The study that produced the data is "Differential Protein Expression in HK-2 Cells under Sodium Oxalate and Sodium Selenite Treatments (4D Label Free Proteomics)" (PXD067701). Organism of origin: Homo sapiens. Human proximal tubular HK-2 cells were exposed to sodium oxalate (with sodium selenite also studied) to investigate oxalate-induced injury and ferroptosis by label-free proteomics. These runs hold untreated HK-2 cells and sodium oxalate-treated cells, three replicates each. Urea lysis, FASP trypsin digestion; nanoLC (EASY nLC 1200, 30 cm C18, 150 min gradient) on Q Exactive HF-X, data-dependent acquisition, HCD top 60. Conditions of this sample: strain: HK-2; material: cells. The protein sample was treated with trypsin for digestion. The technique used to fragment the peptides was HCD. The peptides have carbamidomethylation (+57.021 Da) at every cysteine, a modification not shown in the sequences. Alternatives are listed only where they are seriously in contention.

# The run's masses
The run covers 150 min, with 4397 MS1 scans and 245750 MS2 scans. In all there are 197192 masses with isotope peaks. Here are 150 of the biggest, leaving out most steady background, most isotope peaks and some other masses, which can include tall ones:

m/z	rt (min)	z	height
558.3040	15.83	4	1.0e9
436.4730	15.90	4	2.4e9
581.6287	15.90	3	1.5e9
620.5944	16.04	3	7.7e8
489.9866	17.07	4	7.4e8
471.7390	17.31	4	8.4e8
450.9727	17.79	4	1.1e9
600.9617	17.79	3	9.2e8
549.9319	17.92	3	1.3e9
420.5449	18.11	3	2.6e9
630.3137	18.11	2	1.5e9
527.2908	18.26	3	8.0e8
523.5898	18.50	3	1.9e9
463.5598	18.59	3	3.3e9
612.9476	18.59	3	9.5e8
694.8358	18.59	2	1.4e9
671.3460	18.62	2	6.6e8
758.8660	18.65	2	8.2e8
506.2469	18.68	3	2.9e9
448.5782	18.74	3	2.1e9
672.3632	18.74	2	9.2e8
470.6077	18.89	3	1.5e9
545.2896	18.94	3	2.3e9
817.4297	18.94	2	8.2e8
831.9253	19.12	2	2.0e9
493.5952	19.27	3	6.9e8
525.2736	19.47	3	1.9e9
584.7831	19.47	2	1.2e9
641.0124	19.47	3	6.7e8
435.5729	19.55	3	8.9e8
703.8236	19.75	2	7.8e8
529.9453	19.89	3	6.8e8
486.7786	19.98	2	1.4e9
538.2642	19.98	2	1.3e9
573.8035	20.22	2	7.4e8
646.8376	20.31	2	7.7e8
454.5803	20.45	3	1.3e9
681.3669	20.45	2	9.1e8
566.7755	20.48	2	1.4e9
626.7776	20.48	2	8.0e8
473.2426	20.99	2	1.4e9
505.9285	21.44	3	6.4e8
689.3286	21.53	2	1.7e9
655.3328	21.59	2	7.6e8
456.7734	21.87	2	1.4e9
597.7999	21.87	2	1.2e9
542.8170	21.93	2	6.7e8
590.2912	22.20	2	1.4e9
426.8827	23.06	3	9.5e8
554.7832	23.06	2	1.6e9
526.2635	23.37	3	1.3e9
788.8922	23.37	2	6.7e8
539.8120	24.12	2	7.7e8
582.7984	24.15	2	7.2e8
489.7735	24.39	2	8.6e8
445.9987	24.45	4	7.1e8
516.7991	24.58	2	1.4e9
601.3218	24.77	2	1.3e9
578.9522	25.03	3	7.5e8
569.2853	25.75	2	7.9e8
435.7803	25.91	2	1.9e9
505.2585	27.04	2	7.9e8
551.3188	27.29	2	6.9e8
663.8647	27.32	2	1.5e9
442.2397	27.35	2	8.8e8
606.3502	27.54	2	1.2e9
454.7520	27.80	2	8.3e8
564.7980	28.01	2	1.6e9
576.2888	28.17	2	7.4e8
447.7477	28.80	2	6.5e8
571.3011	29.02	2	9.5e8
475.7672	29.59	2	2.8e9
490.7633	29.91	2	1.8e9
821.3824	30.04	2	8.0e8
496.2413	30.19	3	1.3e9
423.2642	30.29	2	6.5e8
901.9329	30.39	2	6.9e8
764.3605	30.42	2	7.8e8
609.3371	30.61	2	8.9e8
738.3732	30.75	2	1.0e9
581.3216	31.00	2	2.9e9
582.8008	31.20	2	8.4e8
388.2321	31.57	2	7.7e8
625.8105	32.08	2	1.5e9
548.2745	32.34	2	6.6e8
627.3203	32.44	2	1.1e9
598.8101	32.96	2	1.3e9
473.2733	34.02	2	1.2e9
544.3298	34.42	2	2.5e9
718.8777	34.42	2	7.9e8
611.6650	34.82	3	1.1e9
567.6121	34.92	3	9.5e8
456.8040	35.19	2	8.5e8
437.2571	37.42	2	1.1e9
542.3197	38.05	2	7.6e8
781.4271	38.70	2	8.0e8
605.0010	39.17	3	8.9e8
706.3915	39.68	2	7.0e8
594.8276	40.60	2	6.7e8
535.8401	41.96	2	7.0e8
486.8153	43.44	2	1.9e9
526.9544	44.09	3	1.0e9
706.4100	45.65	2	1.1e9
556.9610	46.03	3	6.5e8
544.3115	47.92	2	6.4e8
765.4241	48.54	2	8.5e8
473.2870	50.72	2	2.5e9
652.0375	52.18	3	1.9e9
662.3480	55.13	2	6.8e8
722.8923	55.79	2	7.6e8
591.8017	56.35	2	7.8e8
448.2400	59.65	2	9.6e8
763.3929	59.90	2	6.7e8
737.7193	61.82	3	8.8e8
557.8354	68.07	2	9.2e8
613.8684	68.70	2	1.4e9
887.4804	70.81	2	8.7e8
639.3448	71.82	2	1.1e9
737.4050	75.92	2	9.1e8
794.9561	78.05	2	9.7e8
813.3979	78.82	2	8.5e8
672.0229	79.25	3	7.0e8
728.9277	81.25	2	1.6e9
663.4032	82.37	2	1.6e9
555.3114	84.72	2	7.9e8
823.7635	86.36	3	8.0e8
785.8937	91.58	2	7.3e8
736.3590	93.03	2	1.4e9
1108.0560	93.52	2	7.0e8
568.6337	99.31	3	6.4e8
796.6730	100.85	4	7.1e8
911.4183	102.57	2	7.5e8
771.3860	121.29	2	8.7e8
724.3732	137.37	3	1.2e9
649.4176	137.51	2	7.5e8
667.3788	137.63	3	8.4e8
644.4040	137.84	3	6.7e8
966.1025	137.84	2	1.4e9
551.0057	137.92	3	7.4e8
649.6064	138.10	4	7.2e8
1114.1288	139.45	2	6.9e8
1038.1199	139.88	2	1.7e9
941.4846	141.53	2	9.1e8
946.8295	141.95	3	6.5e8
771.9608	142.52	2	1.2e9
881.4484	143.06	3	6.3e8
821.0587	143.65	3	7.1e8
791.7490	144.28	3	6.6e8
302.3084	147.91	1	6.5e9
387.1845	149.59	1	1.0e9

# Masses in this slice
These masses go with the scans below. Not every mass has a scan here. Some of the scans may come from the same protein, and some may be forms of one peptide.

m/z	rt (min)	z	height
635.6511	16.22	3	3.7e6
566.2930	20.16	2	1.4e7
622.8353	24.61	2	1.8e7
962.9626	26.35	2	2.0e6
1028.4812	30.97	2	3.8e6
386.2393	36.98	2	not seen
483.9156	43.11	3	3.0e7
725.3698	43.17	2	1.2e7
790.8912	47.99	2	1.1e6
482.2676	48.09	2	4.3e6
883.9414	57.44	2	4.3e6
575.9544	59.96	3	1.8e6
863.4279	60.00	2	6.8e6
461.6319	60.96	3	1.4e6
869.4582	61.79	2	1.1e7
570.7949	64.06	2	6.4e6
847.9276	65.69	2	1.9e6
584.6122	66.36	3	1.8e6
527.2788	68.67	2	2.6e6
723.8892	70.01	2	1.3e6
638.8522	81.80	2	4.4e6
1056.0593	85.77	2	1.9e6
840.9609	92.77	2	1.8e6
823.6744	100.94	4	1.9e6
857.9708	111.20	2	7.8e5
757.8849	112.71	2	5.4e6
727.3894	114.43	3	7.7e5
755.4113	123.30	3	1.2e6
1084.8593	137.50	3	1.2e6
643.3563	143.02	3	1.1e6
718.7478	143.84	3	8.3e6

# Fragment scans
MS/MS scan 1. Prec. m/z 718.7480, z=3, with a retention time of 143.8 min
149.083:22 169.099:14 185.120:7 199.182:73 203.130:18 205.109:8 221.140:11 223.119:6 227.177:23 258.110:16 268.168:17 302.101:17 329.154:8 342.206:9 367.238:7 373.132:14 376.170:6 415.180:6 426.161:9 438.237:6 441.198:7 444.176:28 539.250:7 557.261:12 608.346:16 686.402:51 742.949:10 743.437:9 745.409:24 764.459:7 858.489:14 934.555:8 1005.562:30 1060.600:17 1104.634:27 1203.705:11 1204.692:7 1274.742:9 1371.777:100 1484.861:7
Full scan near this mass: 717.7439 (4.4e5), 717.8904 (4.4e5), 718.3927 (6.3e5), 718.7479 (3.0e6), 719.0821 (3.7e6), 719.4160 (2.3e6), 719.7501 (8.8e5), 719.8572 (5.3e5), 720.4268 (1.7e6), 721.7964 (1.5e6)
Possible sequences:
  LLDGEAALPAVVFLHGLFGSK (prob. 99%)
From: sn-1-specific diacylglycerol lipase ABHD11 (ABHD11, Q8NFV4)
Assignments: 438.237 y(4), 608.346 y(6), 745.409 y(7), 858.489 y(8), 1005.562 y(9), 1104.634 y(10), 1203.705 y(11), 1274.742 y(12), 1371.777 y(13), 686.402 y(13)^2, 1484.861 y(14), 742.949 y(14)^2, 227.177 b(2), 342.206 b(3), 199.182 a(2), 169.099 int. PA, 258.110 int. GEA, 268.168 int. PAV, 302.101 int. DGE, 367.238 int. PAVV

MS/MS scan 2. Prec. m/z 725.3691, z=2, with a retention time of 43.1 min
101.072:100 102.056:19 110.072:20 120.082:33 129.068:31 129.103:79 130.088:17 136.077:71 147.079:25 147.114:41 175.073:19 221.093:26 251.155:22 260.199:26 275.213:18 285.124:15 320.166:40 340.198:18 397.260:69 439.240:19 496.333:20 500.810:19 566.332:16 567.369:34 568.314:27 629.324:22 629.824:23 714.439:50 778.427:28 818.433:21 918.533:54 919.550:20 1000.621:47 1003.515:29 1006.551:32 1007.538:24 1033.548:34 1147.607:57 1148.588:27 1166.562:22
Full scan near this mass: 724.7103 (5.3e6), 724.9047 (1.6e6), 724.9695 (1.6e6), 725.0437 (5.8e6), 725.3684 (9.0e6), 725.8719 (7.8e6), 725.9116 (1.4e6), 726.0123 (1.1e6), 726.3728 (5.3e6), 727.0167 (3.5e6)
Possible sequences:
  SSQNDGFFAVHLK (prob. 99%)
From: Unconventional myosin-Ib (MYO1B, O43795)
Assignments: 147.114 y(1), 260.199 y(2), 397.260 y(3), 496.333 y(4), 567.369 y(5), 714.439 y(6), 918.533 y(8), 1033.548 y(9), 1147.607 y(10), 175.073 b(2), 129.103 y(1)-H2O, 130.088 y(1)-NH3, 629.324 y(11)-H2O^2, 629.824 y(11)-NH3^2, 285.124 b(3)-H2O, 147.079 a(2), 251.155 int. HL, 101.072 Imm-Q, 110.072 Imm-H, 120.082 Imm-F

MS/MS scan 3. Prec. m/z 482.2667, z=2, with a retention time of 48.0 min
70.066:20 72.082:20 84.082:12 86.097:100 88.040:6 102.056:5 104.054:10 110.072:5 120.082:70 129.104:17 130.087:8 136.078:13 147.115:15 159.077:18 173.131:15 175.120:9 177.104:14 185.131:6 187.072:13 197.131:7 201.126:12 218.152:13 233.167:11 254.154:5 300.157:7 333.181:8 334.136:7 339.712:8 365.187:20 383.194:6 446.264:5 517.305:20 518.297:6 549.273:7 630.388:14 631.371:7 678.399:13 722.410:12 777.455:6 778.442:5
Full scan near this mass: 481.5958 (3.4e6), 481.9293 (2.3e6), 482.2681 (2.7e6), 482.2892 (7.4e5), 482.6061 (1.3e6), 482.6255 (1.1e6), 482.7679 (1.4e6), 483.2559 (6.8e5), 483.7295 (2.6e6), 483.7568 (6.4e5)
Possible sequences:
  DAFLAIDAK (prob. 99%)
From: Protein phosphatase 1G (PPM1G, O15355)
Assignments: 147.115 y(1), 218.152 y(2), 333.181 y(3), 446.264 y(4), 517.305 y(5), 630.388 y(6), 777.455 y(7), 187.072 b(2), 129.104 y(1)-H2O, 130.087 y(1)-NH3, 201.126 y(2)-NH3, 88.040 a(1), 159.077 a(2), 185.131 int. LA, 300.157 int. AID, 84.082 Imm-K-NH3, 86.097 Imm-L/I, 120.082 Imm-F

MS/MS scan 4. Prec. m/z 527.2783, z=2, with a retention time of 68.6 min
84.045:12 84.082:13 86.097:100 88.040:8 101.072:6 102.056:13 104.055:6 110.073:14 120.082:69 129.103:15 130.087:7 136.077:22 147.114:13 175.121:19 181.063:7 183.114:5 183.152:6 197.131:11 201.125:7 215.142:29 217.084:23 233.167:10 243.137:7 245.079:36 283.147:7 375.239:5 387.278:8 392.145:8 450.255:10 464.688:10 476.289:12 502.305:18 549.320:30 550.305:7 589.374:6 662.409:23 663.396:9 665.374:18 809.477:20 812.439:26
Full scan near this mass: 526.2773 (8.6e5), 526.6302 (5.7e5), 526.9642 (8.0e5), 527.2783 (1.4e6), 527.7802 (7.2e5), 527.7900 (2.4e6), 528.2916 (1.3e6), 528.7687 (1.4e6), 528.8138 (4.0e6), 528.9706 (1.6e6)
Possible sequences:
  DEFLVQFR (prob. 98%)
From: Unconventional myosin-Ib (MYO1B, O43795)
Assignments: 175.121 y(1), 450.255 y(3), 549.320 y(4), 662.409 y(5), 809.477 y(6), 245.079 b(2), 88.040 a(1), 217.084 a(2), 84.045 Imm-E-H2O, 86.097 Imm-L/I, 101.072 Imm-Q, 102.056 Imm-E, 120.082 Imm-F

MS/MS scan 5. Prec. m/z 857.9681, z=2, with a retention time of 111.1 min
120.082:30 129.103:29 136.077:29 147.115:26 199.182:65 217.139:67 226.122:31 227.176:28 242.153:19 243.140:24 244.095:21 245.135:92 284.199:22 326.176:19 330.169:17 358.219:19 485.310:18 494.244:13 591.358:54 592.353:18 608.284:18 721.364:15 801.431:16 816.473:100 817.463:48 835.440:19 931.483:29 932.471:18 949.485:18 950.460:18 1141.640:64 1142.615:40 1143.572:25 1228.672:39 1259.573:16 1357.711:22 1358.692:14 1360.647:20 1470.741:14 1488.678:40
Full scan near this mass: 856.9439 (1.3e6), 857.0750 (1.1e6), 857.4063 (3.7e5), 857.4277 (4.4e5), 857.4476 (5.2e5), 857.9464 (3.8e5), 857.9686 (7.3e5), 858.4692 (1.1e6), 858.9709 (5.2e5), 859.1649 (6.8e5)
Possible sequences:
  MLLESPIDPQPLSFK (prob. 99%)
From: Adipocyte plasma membrane-associated protein (APMAP, Q9HDC9)
Assignments: 147.115 y(1), 591.358 y(5), 816.473 y(7), 1141.640 y(10), 1228.672 y(11), 1357.711 y(12), 245.135 b(2), 358.219 b(3), 129.103 y(1)-H2O, 217.139 a(2), 199.182 int. LL-CO, 226.122 int. PQ, 227.176 int. LL, 326.176 int. PID, 330.169 int. LES, 120.082 Imm-F

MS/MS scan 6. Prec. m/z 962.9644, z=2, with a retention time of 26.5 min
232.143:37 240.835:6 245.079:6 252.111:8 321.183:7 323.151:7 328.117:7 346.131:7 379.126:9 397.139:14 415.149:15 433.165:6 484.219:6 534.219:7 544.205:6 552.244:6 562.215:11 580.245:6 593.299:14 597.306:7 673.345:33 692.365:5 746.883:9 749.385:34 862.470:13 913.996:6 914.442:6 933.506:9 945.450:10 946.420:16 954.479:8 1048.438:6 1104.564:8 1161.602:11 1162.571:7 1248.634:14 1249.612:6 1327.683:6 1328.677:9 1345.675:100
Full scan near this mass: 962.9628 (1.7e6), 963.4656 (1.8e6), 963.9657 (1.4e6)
Possible sequences:
  EDTSFPSGGNAIGVNSASSK (prob. 99%)
From: Protein enabled homolog (ENAH, Q8N8S7)
Assignments: 321.183 y(3), 593.299 y(6), 692.365 y(7), 749.385 y(8), 862.470 y(9), 933.506 y(10), 1104.564 y(12), 1161.602 y(13), 1248.634 y(14), 1345.675 y(15), 673.345 y(15)^2, 746.883 y(16)^2, 245.079 b(2), 346.131 b(3), 433.165 b(4), 1327.683 y(15)-H2O, 1328.677 y(15)-NH3, 328.117 b(3)-H2O, 415.149 b(4)-H2O, 562.215 b(5)-H2O, 484.219 int. PSGGNA

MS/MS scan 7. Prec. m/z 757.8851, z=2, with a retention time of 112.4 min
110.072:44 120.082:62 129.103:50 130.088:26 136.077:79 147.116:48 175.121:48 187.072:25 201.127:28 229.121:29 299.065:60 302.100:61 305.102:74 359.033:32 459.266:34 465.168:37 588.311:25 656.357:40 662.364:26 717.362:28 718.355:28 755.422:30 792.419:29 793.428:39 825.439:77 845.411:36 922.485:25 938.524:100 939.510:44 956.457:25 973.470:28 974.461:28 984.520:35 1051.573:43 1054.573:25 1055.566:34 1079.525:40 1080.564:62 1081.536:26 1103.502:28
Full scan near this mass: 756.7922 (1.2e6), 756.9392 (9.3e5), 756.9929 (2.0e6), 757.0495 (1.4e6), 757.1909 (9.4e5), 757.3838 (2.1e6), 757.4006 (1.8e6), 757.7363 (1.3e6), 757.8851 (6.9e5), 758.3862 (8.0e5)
Possible sequences:
  LDALEQQEEGINR (prob. 99%)
From: PRA1 family protein 3 (ARL6IP5, O75915)
Assignments: 175.121 y(1), 459.266 y(4), 588.311 y(5), 717.362 y(6), 845.411 y(7), 973.470 y(8), 229.121 b(2), 956.457 y(8)-NH3, 201.127 a(2)

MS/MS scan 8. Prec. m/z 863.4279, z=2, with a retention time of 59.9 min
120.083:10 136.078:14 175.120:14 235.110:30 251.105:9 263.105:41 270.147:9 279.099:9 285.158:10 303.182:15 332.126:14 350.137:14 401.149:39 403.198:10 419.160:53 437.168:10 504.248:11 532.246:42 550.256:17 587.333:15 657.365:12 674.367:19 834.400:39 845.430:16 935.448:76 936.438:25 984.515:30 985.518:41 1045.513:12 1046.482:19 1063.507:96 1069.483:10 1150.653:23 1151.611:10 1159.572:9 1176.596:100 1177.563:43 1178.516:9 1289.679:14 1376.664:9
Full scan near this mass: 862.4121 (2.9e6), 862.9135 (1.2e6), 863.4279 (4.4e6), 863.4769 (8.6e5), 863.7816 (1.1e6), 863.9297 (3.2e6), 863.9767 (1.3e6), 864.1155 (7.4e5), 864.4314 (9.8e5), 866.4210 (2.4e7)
Possible sequences:
  DFSSIIQTCSGNIQR (prob. 99%)
From: Syntaxin-12 (STX12, Q86Y82)
Assignments: 175.120 y(1), 303.182 y(2), 587.333 y(5), 674.367 y(6), 834.400 y(7), 935.448 y(8), 1063.507 y(9), 1176.596 y(10), 1289.679 y(11), 263.105 b(2), 350.137 b(3), 437.168 b(4), 550.256 b(5), 1045.513 y(9)-H2O, 1046.482 y(9)-NH3, 1159.572 y(10)-NH3, 332.126 b(3)-H2O, 419.160 b(4)-H2O, 532.246 b(5)-H2O, 1178.516 b(11)-H2O, 235.110 a(2), 285.158 int. GNI, 120.083 Imm-F

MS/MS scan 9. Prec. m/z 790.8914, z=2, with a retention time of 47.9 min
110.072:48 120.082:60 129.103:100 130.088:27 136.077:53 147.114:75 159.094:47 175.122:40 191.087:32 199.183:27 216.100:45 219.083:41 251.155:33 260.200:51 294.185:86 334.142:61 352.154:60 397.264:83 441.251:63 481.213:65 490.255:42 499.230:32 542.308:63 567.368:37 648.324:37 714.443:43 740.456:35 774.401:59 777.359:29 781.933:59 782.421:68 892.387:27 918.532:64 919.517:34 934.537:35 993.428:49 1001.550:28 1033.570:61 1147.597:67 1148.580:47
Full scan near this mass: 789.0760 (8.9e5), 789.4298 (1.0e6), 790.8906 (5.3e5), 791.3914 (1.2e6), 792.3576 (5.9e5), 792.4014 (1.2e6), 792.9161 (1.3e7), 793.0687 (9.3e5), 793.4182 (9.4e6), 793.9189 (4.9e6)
Relative to scan 2, the neutral mass is about 131.04 Da heavier. The peaks in common include that scan's y(1), y(2), y(3), y(5), y(6), y(8), y(9) and y(10).
Possible sequences:
  MSSQNDGFFAVHLK (prob. 99%)
From: Unconventional myosin-Ib (MYO1B, O43795)
Assignments: 147.114 y(1), 260.200 y(2), 397.264 y(3), 567.368 y(5), 714.443 y(6), 918.532 y(8), 1033.570 y(9), 1147.597 y(10), 219.083 b(2), 129.103 y(1)-H2O, 130.088 y(1)-NH3, 191.087 a(2), 110.072 Imm-H, 120.082 Imm-F

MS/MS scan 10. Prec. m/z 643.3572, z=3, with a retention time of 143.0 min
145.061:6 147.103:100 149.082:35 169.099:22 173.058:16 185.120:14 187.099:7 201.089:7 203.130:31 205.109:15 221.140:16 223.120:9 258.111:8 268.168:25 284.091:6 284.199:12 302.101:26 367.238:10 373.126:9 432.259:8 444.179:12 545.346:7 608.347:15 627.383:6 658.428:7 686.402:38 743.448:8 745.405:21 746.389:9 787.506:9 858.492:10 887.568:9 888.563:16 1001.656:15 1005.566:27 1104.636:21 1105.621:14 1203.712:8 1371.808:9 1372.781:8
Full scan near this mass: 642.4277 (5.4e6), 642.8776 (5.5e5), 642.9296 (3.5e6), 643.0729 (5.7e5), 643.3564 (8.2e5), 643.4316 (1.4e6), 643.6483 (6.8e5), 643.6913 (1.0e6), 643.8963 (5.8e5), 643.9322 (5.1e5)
Against scan 1, this peptide measures about 226.17 Da lighter. Shared peaks include scan 1's y(6), y(7), y(8), y(9), y(10), y(11) and y(13)^2.
Possible sequences:
  DGEAALPAVVFLHGLFGSK (prob. 99%)
From: sn-1-specific diacylglycerol lipase ABHD11 (ABHD11, Q8NFV4)
Assignments: 608.347 y(6), 745.405 y(7), 858.492 y(8), 1005.566 y(9), 1104.636 y(10), 1203.712 y(11), 1371.808 y(13), 686.402 y(13)^2, 173.058 b(2), 302.101 b(3), 444.179 b(5), 284.091 b(3)-H2O, 145.061 a(2), 258.111 int. GEA, 268.168 int. PAV, 367.238 int. PAVV

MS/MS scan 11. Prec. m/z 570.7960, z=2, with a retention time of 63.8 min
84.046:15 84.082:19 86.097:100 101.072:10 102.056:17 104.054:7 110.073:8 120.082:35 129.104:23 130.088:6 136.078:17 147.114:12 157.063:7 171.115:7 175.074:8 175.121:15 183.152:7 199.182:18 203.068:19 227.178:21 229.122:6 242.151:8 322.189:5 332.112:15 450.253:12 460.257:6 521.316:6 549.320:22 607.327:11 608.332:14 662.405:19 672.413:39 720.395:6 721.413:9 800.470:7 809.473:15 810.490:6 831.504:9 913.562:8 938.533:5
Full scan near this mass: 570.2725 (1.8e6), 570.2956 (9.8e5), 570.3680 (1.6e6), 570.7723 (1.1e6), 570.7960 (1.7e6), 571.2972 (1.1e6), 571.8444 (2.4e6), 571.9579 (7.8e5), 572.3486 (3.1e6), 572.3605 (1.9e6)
Compared with scan 4, the neutral mass is about 87.04 Da heavier. The peaks in common include scan 4's y(1), y(3), y(4), y(5) and y(6). Shifted by that mass: scan 4's b(2) to 332.112 (b(3) here).
Possible sequences:
  SDEFLVQFR (prob. 99%)
From: Unconventional myosin-Ib (MYO1B, O43795)
Assignments: 175.121 y(1), 322.189 y(2), 450.253 y(3), 549.320 y(4), 662.405 y(5), 809.473 y(6), 203.068 b(2), 332.112 b(3), 175.074 a(2), 84.046 Imm-E-H2O, 86.097 Imm-L/I, 101.072 Imm-Q, 102.056 Imm-E, 120.082 Imm-F

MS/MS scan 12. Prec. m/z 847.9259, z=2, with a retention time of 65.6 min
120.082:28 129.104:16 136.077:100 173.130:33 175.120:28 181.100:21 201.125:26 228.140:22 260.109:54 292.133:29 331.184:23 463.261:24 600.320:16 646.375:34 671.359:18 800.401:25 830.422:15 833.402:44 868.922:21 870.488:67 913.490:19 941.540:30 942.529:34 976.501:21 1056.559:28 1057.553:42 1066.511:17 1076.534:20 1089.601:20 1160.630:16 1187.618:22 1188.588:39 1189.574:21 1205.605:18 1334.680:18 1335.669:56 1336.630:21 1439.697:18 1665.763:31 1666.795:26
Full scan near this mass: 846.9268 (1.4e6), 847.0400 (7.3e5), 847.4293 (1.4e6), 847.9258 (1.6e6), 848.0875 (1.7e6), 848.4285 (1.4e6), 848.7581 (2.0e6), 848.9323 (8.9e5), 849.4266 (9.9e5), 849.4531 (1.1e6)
Possible sequences:
  NDFSAALNNFQAVQR (prob. 55%)
  MLNFGASLQQTAEER (prob. 5%)
Different peptides fit this precursor.
From: Syntaxin-12 (STX12, Q86Y82), if the peptide is right
Assignments under the best match: 175.120 y(1), 976.501 y(8), 1089.601 y(9), 1160.630 y(10), 120.082 Imm-F

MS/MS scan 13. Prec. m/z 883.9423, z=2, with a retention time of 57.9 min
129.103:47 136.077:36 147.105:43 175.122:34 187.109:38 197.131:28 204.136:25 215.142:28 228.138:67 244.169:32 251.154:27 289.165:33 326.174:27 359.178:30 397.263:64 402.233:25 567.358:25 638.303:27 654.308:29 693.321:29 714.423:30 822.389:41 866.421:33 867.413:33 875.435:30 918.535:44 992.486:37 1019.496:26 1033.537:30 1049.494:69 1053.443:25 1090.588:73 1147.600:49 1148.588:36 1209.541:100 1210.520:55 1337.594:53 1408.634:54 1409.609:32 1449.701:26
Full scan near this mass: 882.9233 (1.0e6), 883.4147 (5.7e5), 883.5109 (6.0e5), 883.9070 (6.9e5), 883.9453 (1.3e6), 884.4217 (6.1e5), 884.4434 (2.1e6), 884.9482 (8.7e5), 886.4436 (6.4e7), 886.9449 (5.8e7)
Relative to scan 9, the neutral mass is about 186.10 Da heavier. Shared peaks include scan 9's y(3), y(5), y(8) and y(10).
Possible sequences:
  VSMSSQNDGFFAVHLK (prob. 99%)
From: Unconventional myosin-Ib (MYO1B, O43795)
Assignments: 397.263 y(3), 567.358 y(5), 714.423 y(6), 918.535 y(8), 1033.537 y(9), 1147.600 y(10), 1449.701 y(13), 187.109 b(2), 1053.443 b(10), 129.103 y(1)-H2O, 875.435 parent-NH3^2

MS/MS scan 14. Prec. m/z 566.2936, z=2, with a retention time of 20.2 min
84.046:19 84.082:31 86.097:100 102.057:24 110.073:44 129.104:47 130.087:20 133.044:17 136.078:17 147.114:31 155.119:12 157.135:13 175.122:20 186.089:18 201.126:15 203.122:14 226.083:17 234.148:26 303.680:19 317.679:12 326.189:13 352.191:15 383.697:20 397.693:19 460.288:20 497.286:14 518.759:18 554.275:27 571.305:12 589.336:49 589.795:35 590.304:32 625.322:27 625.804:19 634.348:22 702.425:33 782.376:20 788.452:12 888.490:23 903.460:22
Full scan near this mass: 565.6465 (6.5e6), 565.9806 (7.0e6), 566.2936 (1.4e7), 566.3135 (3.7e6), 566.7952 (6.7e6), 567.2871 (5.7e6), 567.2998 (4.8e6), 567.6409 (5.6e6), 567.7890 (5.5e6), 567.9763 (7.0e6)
Possible sequences:
  ENGEIETIAR (prob. 99%)
From: Adipocyte plasma membrane-associated protein (APMAP, Q9HDC9)
Assignments: 175.122 y(1), 460.288 y(4), 589.336 y(5), 702.425 y(6), 888.490 y(8), 226.083 b(2)-H2O, 102.057 a(1), 84.046 Imm-E-H2O, 86.097 Imm-L/I

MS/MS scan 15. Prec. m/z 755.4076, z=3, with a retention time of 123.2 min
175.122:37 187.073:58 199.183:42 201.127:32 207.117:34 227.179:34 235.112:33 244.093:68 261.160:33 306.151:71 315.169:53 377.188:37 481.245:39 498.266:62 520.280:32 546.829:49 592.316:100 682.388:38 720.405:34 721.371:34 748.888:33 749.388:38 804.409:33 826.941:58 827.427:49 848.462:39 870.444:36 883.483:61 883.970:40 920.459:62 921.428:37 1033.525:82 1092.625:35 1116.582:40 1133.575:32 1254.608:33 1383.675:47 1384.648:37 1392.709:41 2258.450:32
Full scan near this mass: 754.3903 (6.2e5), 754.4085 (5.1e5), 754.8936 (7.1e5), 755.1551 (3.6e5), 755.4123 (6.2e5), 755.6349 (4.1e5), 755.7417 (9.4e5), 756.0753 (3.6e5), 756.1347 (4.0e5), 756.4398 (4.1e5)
Possible sequences:
  GEGVGVIGVIECNFLKPAYNK (prob. 99%)
From: MORC family CW-type zinc finger protein 4 (MORC4, Q8TE76)
Assignments: 261.160 y(2), 592.316 y(5), 720.405 y(6), 1254.608 y(10), 1383.675 y(11), 748.888 y(12)^2, 826.941 y(14)^2, 883.483 y(15)^2, 187.073 b(2), 244.093 b(3), 481.245 b(6)-H2O, 749.388 parent-H2O^3

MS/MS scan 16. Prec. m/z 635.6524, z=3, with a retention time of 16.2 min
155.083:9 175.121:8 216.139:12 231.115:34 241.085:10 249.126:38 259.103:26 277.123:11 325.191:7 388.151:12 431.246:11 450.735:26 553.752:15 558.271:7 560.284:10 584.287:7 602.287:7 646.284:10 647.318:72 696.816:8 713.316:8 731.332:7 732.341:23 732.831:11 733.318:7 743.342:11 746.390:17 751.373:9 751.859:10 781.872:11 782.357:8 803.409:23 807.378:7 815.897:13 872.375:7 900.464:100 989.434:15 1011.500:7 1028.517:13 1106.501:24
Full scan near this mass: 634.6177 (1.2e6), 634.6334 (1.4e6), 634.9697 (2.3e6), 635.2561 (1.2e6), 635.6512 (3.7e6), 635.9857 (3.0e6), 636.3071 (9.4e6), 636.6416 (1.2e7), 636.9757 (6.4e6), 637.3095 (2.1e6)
Possible sequences:
  LTQVATGQPHEGSSYSSR (prob. 90%)
From: Mediator of RNA polymerase II transcription subunit 11 (MED11, Q9P086)
Assignments: 175.121 y(1), 743.342 y(7), 872.375 y(8), 1106.501 y(10), 553.752 y(10)^2, 646.284 y(12)^2, 696.816 y(13)^2, 732.341 y(14)^2, 781.872 y(15)^2, 325.191 b(3)-H2O

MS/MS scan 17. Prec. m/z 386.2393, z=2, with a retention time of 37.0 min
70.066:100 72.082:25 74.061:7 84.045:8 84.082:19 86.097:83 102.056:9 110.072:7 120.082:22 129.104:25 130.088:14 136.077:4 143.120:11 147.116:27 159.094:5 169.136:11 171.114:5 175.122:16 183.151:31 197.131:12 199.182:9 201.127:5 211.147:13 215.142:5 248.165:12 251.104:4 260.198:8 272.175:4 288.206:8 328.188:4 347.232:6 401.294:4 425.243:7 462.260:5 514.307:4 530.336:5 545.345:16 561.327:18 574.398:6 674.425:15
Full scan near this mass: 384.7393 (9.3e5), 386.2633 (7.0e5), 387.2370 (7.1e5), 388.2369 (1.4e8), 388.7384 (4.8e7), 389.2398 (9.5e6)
Possible sequences:
  PLVDVTK (prob. 99%)
From: Unconventional myosin-Ib (MYO1B, O43795)
Assignments: 147.116 y(1), 248.165 y(2), 347.232 y(3), 462.260 y(4), 561.327 y(5), 674.425 y(6), 211.147 b(2), 425.243 b(4), 129.104 y(1)-H2O, 130.088 y(1)-NH3, 183.151 a(2), 201.127 int. VT, 328.188 int. LVD, 70.066 Imm-P, 72.082 Imm-V, 74.061 Imm-T, 84.082 Imm-K-NH3, 86.097 Imm-L/I

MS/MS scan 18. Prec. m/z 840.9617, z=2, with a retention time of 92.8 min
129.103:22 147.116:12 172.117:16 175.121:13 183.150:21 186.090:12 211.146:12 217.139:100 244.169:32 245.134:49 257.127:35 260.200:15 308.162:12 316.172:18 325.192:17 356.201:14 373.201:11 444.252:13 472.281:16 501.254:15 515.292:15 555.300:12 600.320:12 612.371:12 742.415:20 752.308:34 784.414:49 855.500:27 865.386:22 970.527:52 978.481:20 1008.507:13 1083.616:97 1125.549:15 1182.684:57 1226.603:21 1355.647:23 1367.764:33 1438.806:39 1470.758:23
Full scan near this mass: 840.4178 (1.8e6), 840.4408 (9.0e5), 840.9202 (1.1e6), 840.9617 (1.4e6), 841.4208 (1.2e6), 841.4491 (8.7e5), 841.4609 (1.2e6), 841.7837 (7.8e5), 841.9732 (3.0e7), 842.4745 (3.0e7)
Possible sequences:
  LPPEEQMISALPDIK (prob. 65%)
From: Protein phosphatase 1G (PPM1G, O15355), if the peptide is right
Assignments: 147.116 y(1), 260.200 y(2), 472.281 y(4), 1470.758 y(13), 784.414 y(14)^2, 211.146 b(2), 129.103 y(1)-H2O, 183.150 a(2)

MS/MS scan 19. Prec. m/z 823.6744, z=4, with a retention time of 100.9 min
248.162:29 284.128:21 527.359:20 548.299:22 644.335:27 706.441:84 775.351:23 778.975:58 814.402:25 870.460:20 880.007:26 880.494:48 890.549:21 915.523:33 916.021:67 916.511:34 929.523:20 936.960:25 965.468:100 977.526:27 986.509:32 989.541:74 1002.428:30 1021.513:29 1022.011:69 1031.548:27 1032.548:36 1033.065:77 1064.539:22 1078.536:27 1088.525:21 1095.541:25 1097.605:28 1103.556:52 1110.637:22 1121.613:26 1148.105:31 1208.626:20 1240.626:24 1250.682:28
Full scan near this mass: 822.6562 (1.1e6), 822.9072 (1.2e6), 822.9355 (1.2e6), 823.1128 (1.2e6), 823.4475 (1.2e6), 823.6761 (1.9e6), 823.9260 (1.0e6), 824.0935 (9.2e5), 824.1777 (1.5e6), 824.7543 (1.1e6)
Possible sequences:
  QESYLGPTLFLLGGNSQFVHPSHHPEIMR (prob. 90%)
From: sn-1-specific diacylglycerol lipase ABHD11 (ABHD11, Q8NFV4)
Assignments: 548.299 y(4), 1103.556 y(9), 1240.626 y(10), 936.960 y(16)^2, 965.468 y(17)^2, 1022.011 y(18)^2, 1078.536 y(19)^2, 1208.626 y(21)^2, 775.351 b(7)

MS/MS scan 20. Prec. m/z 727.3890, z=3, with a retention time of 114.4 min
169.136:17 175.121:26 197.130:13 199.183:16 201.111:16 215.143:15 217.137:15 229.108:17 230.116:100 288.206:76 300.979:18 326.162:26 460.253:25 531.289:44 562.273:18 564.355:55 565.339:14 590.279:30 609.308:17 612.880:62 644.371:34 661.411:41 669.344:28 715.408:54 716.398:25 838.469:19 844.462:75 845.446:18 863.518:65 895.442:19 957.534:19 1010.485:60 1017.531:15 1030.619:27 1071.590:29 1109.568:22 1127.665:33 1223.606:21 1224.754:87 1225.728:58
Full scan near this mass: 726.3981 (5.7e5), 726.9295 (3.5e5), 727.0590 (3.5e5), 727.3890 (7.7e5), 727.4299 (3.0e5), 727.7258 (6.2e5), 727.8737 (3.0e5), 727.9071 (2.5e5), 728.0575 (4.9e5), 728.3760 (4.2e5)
Possible sequences:
  N[+0.9840]GTKPPLDADVNLEAIAGDLR (prob. 90%)
From: Nuclear valosin-containing protein-like (NVL, O15381)
Assignments: 175.121 y(1), 288.206 y(2), 460.253 y(4), 531.289 y(5), 644.371 y(6), 715.408 y(7), 844.462 y(8), 957.534 y(9), 1071.590 y(10), 895.442 b(9), 1010.485 b(10), 1109.568 b(11), 1223.606 b(12)

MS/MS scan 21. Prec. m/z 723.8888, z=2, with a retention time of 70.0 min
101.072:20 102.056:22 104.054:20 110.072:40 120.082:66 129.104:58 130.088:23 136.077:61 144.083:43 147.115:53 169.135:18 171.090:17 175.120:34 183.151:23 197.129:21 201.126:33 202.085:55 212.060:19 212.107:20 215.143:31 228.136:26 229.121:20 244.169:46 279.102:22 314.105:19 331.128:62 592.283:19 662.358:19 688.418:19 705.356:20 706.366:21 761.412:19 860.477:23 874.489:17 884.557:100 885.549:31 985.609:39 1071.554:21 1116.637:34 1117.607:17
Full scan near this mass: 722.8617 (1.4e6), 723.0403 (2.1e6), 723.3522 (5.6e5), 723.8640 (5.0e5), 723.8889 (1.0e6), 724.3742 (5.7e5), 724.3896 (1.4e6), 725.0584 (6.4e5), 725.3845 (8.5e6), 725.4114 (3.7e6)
Possible sequences:
  SNEMTPVTIDLVK (prob. 99%)
From: PAX3- and PAX7-binding protein 1 (PAXBP1, Q9Y5B6)
Assignments: 147.115 y(1), 884.557 y(8), 985.609 y(9), 1116.637 y(10), 202.085 b(2), 331.128 b(3), 129.104 y(1)-H2O, 130.088 y(1)-NH3, 314.105 b(3)-NH3, 102.056 Imm-E, 104.054 Imm-M

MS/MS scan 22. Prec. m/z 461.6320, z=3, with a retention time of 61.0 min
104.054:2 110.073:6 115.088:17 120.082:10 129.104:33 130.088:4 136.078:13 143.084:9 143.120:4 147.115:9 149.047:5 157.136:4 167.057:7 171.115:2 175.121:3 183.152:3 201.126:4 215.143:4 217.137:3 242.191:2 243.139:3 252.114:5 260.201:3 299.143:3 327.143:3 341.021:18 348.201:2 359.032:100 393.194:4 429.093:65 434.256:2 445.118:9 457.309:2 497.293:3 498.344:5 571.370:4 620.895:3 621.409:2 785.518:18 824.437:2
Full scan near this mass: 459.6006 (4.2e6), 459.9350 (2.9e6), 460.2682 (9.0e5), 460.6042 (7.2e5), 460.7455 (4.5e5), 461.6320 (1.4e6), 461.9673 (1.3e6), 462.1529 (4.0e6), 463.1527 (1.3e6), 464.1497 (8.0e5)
Possible sequences:
  AAVDLKPTLTIIK (prob. 99%)
From: Protein C-ets-1 (ETS1, P14921)
Assignments: 147.115 y(1), 260.201 y(2), 785.518 y(7), 457.309 y(8)^2, 571.370 y(10)^2, 620.895 y(11)^2, 143.084 b(2), 348.201 b(7)^2, 129.104 y(1)-H2O, 130.088 y(1)-NH3, 497.293 b(10)-NH3^2, 115.088 a(2)

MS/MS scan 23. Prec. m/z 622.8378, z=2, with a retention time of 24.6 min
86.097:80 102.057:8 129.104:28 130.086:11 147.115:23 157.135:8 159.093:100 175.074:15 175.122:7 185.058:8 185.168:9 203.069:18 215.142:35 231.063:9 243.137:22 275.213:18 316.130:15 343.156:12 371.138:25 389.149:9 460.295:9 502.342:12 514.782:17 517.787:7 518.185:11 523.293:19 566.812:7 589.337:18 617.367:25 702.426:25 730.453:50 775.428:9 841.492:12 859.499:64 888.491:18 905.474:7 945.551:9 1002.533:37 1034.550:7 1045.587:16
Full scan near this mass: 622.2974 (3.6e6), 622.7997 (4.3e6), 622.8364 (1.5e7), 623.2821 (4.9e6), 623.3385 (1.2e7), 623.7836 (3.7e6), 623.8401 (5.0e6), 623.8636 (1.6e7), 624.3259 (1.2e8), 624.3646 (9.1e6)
Compared with scan 14, the neutral mass is about 113.09 Da heavier. Shared peaks include scan 14's y(1), y(4), y(5), y(6) and y(8).
Possible sequences:
  LENGEIETIAR (prob. 99%)
From: Adipocyte plasma membrane-associated protein (APMAP, Q9HDC9)
Assignments: 175.122 y(1), 460.295 y(4), 589.337 y(5), 702.426 y(6), 888.491 y(8), 1002.533 y(9), 243.137 b(2), 215.142 a(2), 86.097 Imm-L/I, 102.057 Imm-E

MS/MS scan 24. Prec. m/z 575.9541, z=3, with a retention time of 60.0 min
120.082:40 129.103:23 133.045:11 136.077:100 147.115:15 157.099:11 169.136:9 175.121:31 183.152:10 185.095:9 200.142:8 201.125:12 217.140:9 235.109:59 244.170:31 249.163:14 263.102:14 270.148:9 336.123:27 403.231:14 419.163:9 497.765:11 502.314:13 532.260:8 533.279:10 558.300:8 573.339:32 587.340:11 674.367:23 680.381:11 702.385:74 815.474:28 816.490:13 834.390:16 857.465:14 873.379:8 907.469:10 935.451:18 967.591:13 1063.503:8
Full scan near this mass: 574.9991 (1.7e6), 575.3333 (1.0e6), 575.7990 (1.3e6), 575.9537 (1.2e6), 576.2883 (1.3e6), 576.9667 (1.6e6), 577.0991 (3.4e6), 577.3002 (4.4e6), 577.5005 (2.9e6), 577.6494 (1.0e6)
Same neutral mass as scan 8, at another charge and at about the same time. Recurring here: that scan's b(2), y(1), y(5), y(6), y(7), y(8) and y(9).
Possible sequences:
  DFSSIIQTCSGNIQR (prob. 90%)
From: Syntaxin-12 (STX12, Q86Y82)
Assignments: 175.121 y(1), 587.340 y(5), 674.367 y(6), 834.390 y(7), 935.451 y(8), 1063.503 y(9), 532.260 y(9)^2, 263.102 b(2), 419.163 b(4)-H2O, 235.109 a(2), 120.082 Imm-F, 133.045 Imm-C(cam)

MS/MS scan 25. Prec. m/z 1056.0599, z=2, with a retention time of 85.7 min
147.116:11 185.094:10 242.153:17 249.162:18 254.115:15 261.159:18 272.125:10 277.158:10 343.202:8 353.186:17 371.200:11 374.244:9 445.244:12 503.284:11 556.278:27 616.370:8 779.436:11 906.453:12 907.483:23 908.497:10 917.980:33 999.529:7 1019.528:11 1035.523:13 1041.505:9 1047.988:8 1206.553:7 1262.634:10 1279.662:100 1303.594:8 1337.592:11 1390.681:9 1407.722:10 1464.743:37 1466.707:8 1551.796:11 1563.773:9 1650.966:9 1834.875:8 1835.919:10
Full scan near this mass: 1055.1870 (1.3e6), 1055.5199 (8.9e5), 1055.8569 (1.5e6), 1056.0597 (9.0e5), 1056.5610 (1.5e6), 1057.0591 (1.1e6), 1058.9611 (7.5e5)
Possible sequences:
  LYPSSVGQPFQGAYLEINK (prob. 99%)
From: Unconventional myosin-Ib (MYO1B, O43795)
Assignments: 147.116 y(1), 261.159 y(2), 374.244 y(3), 503.284 y(4), 616.370 y(5), 779.436 y(6), 907.483 y(8), 1279.662 y(11), 1407.722 y(12), 1464.743 y(13), 917.980 y(17)^2, 277.158 b(2), 1262.634 y(11)-NH3, 1390.681 y(12)-NH3, 249.162 a(2), 185.094 int. PS, 254.115 int. PSS-H2O, 272.125 int. PSS, 556.278 int. PSSVGQ

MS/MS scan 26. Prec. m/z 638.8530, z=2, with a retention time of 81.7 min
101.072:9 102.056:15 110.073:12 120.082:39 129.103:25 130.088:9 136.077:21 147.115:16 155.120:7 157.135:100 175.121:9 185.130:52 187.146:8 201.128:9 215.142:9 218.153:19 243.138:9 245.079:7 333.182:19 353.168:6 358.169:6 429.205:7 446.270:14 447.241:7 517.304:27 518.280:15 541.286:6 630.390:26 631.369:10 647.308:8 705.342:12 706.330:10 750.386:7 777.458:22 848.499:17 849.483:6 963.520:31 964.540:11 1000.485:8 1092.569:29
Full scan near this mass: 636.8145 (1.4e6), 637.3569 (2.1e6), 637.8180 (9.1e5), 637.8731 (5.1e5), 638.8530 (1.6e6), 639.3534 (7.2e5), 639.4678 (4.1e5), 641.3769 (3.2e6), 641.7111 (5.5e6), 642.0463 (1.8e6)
Compared with scan 3, the neutral mass is about 313.17 Da heavier. Shared peaks include scan 3's y(1), y(2), y(3), y(4), y(5), y(6) and y(7).
Possible sequences:
  ALEDAFLAIDAK (prob. 99%)
From: Protein phosphatase 1G (PPM1G, O15355)
Assignments: 147.115 y(1), 218.153 y(2), 333.182 y(3), 446.270 y(4), 517.304 y(5), 630.390 y(6), 777.458 y(7), 848.499 y(8), 963.520 y(9), 1092.569 y(10), 185.130 b(2), 429.205 b(4), 647.308 b(6), 129.103 y(1)-H2O, 130.088 y(1)-NH3, 201.128 y(2)-NH3, 157.135 a(2), 215.142 int. LE-CO, 243.138 int. LE, 245.079 int. ED, 102.056 Imm-E, 120.082 Imm-F

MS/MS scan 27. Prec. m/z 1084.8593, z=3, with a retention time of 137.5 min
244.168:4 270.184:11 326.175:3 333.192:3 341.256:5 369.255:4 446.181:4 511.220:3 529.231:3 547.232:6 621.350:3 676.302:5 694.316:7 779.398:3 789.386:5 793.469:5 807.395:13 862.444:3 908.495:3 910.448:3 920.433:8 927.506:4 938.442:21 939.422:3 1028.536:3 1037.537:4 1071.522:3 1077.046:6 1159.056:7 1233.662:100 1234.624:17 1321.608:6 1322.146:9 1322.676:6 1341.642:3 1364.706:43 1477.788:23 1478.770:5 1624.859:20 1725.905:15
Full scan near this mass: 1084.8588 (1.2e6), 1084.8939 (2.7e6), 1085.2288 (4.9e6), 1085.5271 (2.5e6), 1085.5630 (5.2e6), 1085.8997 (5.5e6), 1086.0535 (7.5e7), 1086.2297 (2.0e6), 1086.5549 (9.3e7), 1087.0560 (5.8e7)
Possible sequences:
  DLAMMIHDQGDLIDSIEANVESSEVHVER (prob. 60%)
From: Syntaxin-12 (STX12, Q86Y82), if the peptide is right
Assignments: 1071.522 y(9), 621.350 y(5)-H2O

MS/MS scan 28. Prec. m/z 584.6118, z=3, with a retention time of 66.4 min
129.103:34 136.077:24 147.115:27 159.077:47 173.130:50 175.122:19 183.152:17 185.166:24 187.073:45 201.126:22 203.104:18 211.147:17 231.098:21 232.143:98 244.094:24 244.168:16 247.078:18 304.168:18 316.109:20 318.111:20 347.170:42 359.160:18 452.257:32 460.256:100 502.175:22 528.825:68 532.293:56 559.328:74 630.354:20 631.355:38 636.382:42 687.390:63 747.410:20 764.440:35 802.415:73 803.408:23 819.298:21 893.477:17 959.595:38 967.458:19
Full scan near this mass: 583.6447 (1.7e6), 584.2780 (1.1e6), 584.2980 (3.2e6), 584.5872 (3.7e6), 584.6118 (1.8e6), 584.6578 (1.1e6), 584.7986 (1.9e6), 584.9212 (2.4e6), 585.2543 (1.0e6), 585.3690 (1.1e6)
Possible sequences:
  QDEEEENEEVFKVK (prob. 35%)
From: PAX3- and PAX7-binding protein 1 (PAXBP1, Q9Y5B6), if the peptide is right
Assignments: 147.115 y(1), 244.094 b(2), 502.175 b(4), 129.103 y(1)-H2O

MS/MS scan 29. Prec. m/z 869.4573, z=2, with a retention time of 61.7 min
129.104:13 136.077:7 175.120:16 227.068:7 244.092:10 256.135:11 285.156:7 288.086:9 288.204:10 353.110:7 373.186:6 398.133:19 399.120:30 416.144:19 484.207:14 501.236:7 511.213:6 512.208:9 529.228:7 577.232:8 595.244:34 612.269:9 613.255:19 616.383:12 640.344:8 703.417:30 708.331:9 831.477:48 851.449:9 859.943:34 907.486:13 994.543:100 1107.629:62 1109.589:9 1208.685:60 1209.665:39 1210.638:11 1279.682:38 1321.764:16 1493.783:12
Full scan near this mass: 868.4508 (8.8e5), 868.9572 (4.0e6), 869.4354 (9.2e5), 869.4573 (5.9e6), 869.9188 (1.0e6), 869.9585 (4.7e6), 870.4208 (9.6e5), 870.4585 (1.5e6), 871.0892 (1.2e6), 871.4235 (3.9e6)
Possible sequences:
  SSVGQPFQGAYLEINK (prob. 60%)
From: Unconventional myosin-Ib (MYO1B, O43795), if the peptide is right
Assignments: 907.486 y(8), 1279.682 y(11), 640.344 y(11)^2, 129.104 y(1)-H2O, 136.077 Imm-Y

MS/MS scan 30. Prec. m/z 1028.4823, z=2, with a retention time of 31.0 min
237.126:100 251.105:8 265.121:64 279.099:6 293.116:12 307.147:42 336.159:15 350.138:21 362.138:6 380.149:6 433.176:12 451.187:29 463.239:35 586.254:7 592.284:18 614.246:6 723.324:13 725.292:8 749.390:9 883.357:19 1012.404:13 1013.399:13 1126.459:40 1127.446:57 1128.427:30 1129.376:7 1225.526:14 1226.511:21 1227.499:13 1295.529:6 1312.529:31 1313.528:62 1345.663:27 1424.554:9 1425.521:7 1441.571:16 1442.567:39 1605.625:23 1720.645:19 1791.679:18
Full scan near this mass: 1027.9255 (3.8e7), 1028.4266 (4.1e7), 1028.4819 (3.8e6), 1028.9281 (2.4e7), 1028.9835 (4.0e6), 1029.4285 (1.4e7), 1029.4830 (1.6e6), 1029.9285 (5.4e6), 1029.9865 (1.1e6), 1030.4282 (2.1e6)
Possible sequences:
  MEDTSFPSGGNAIGVNSASSK (prob. 60%)
From: Protein enabled homolog (ENAH, Q8N8S7), if the peptide is right
Assignments: 749.390 y(8), 1345.663 y(15)

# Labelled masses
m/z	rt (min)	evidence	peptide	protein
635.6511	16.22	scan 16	LTQVATGQPHEGSSYSSR	MED11
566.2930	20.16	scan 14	ENGEIETIAR	APMAP
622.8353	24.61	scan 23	LENGEIETIAR	APMAP
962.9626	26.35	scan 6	EDTSFPSGGNAIGVNSASSK	ENAH
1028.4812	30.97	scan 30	MEDTSFPSGGNAIGVNSASSK (uncertain)	ENAH, if the peptide is right
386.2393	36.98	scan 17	PLVDVTK	MYO1B
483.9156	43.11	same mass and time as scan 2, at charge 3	SSQNDGFFAVHLK	MYO1B
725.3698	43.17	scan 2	SSQNDGFFAVHLK	MYO1B
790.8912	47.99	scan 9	MSSQNDGFFAVHLK	MYO1B
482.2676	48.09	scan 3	DAFLAIDAK	PPM1G
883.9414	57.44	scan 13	VSMSSQNDGFFAVHLK	MYO1B
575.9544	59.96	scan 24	DFSSIIQTCSGNIQR	STX12
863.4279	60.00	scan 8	DFSSIIQTCSGNIQR	STX12
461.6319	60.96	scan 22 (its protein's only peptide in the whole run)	AAVDLKPTLTIIK	ETS1 (rests on one peptide)
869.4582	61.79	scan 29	SSVGQPFQGAYLEINK (uncertain)	MYO1B, if the peptide is right
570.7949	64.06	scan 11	SDEFLVQFR	MYO1B
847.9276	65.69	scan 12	NDFSAALNNFQAVQR (uncertain)	STX12, if the peptide is right
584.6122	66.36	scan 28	QDEEEENEEVFKVK (only a guess)	PAXBP1, if the peptide is right
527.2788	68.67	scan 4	DEFLVQFR	MYO1B
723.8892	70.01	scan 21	SNEMTPVTIDLVK	PAXBP1
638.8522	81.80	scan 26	ALEDAFLAIDAK	PPM1G
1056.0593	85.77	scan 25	LYPSSVGQPFQGAYLEINK	MYO1B
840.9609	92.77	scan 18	LPPEEQMISALPDIK (uncertain)	PPM1G, if the peptide is right
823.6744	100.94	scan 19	QESYLGPTLFLLGGNSQFVHPSHHPEIMR	ABHD11
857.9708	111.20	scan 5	MLLESPIDPQPLSFK	APMAP
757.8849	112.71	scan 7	LDALEQQEEGINR	ARL6IP5
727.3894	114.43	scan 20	N[+0.9840]GTKPPLDADVNLEAIAGDLR	NVL
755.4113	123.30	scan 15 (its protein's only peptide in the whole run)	GEGVGVIGVIECNFLKPAYNK	MORC4 (rests on one peptide)
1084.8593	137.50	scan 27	DLAMMIHDQGDLIDSIEANVESSEVHVER (uncertain)	STX12, if the peptide is right
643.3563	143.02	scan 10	DGEAALPAVVFLHGLFGSK	ABHD11
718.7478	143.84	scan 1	LLDGEAALPAVVFLHGLFGSK	ABHD11

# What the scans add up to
- Scans 1, 10 and 19: 3 peptides of sn-1-specific diacylglycerol lipase ABHD11 (ABHD11, Q8NFV4). These scans cover residues 50-70 and 244-272 of its 306 residues.
- Scans 2, 4, 9, 11, 13, 17 and 25: 7 peptides of Unconventional myosin-Ib (MYO1B, O43795). These scans cover residues 954-972, 1030-1052 and 1094-1102 of its 1136 residues. Scan 29 may belong here too.
- Scans 3 and 26: 2 peptides of Protein phosphatase 1G (PPM1G, O15355). These scans cover residues 93-104 of its 546 residues. Scan 18 may belong here too.
- Scans 5, 14 and 23: 3 peptides of Adipocyte plasma membrane-associated protein (APMAP, Q9HDC9). These scans cover residues 59-73 and 124-134 of its 416 residues.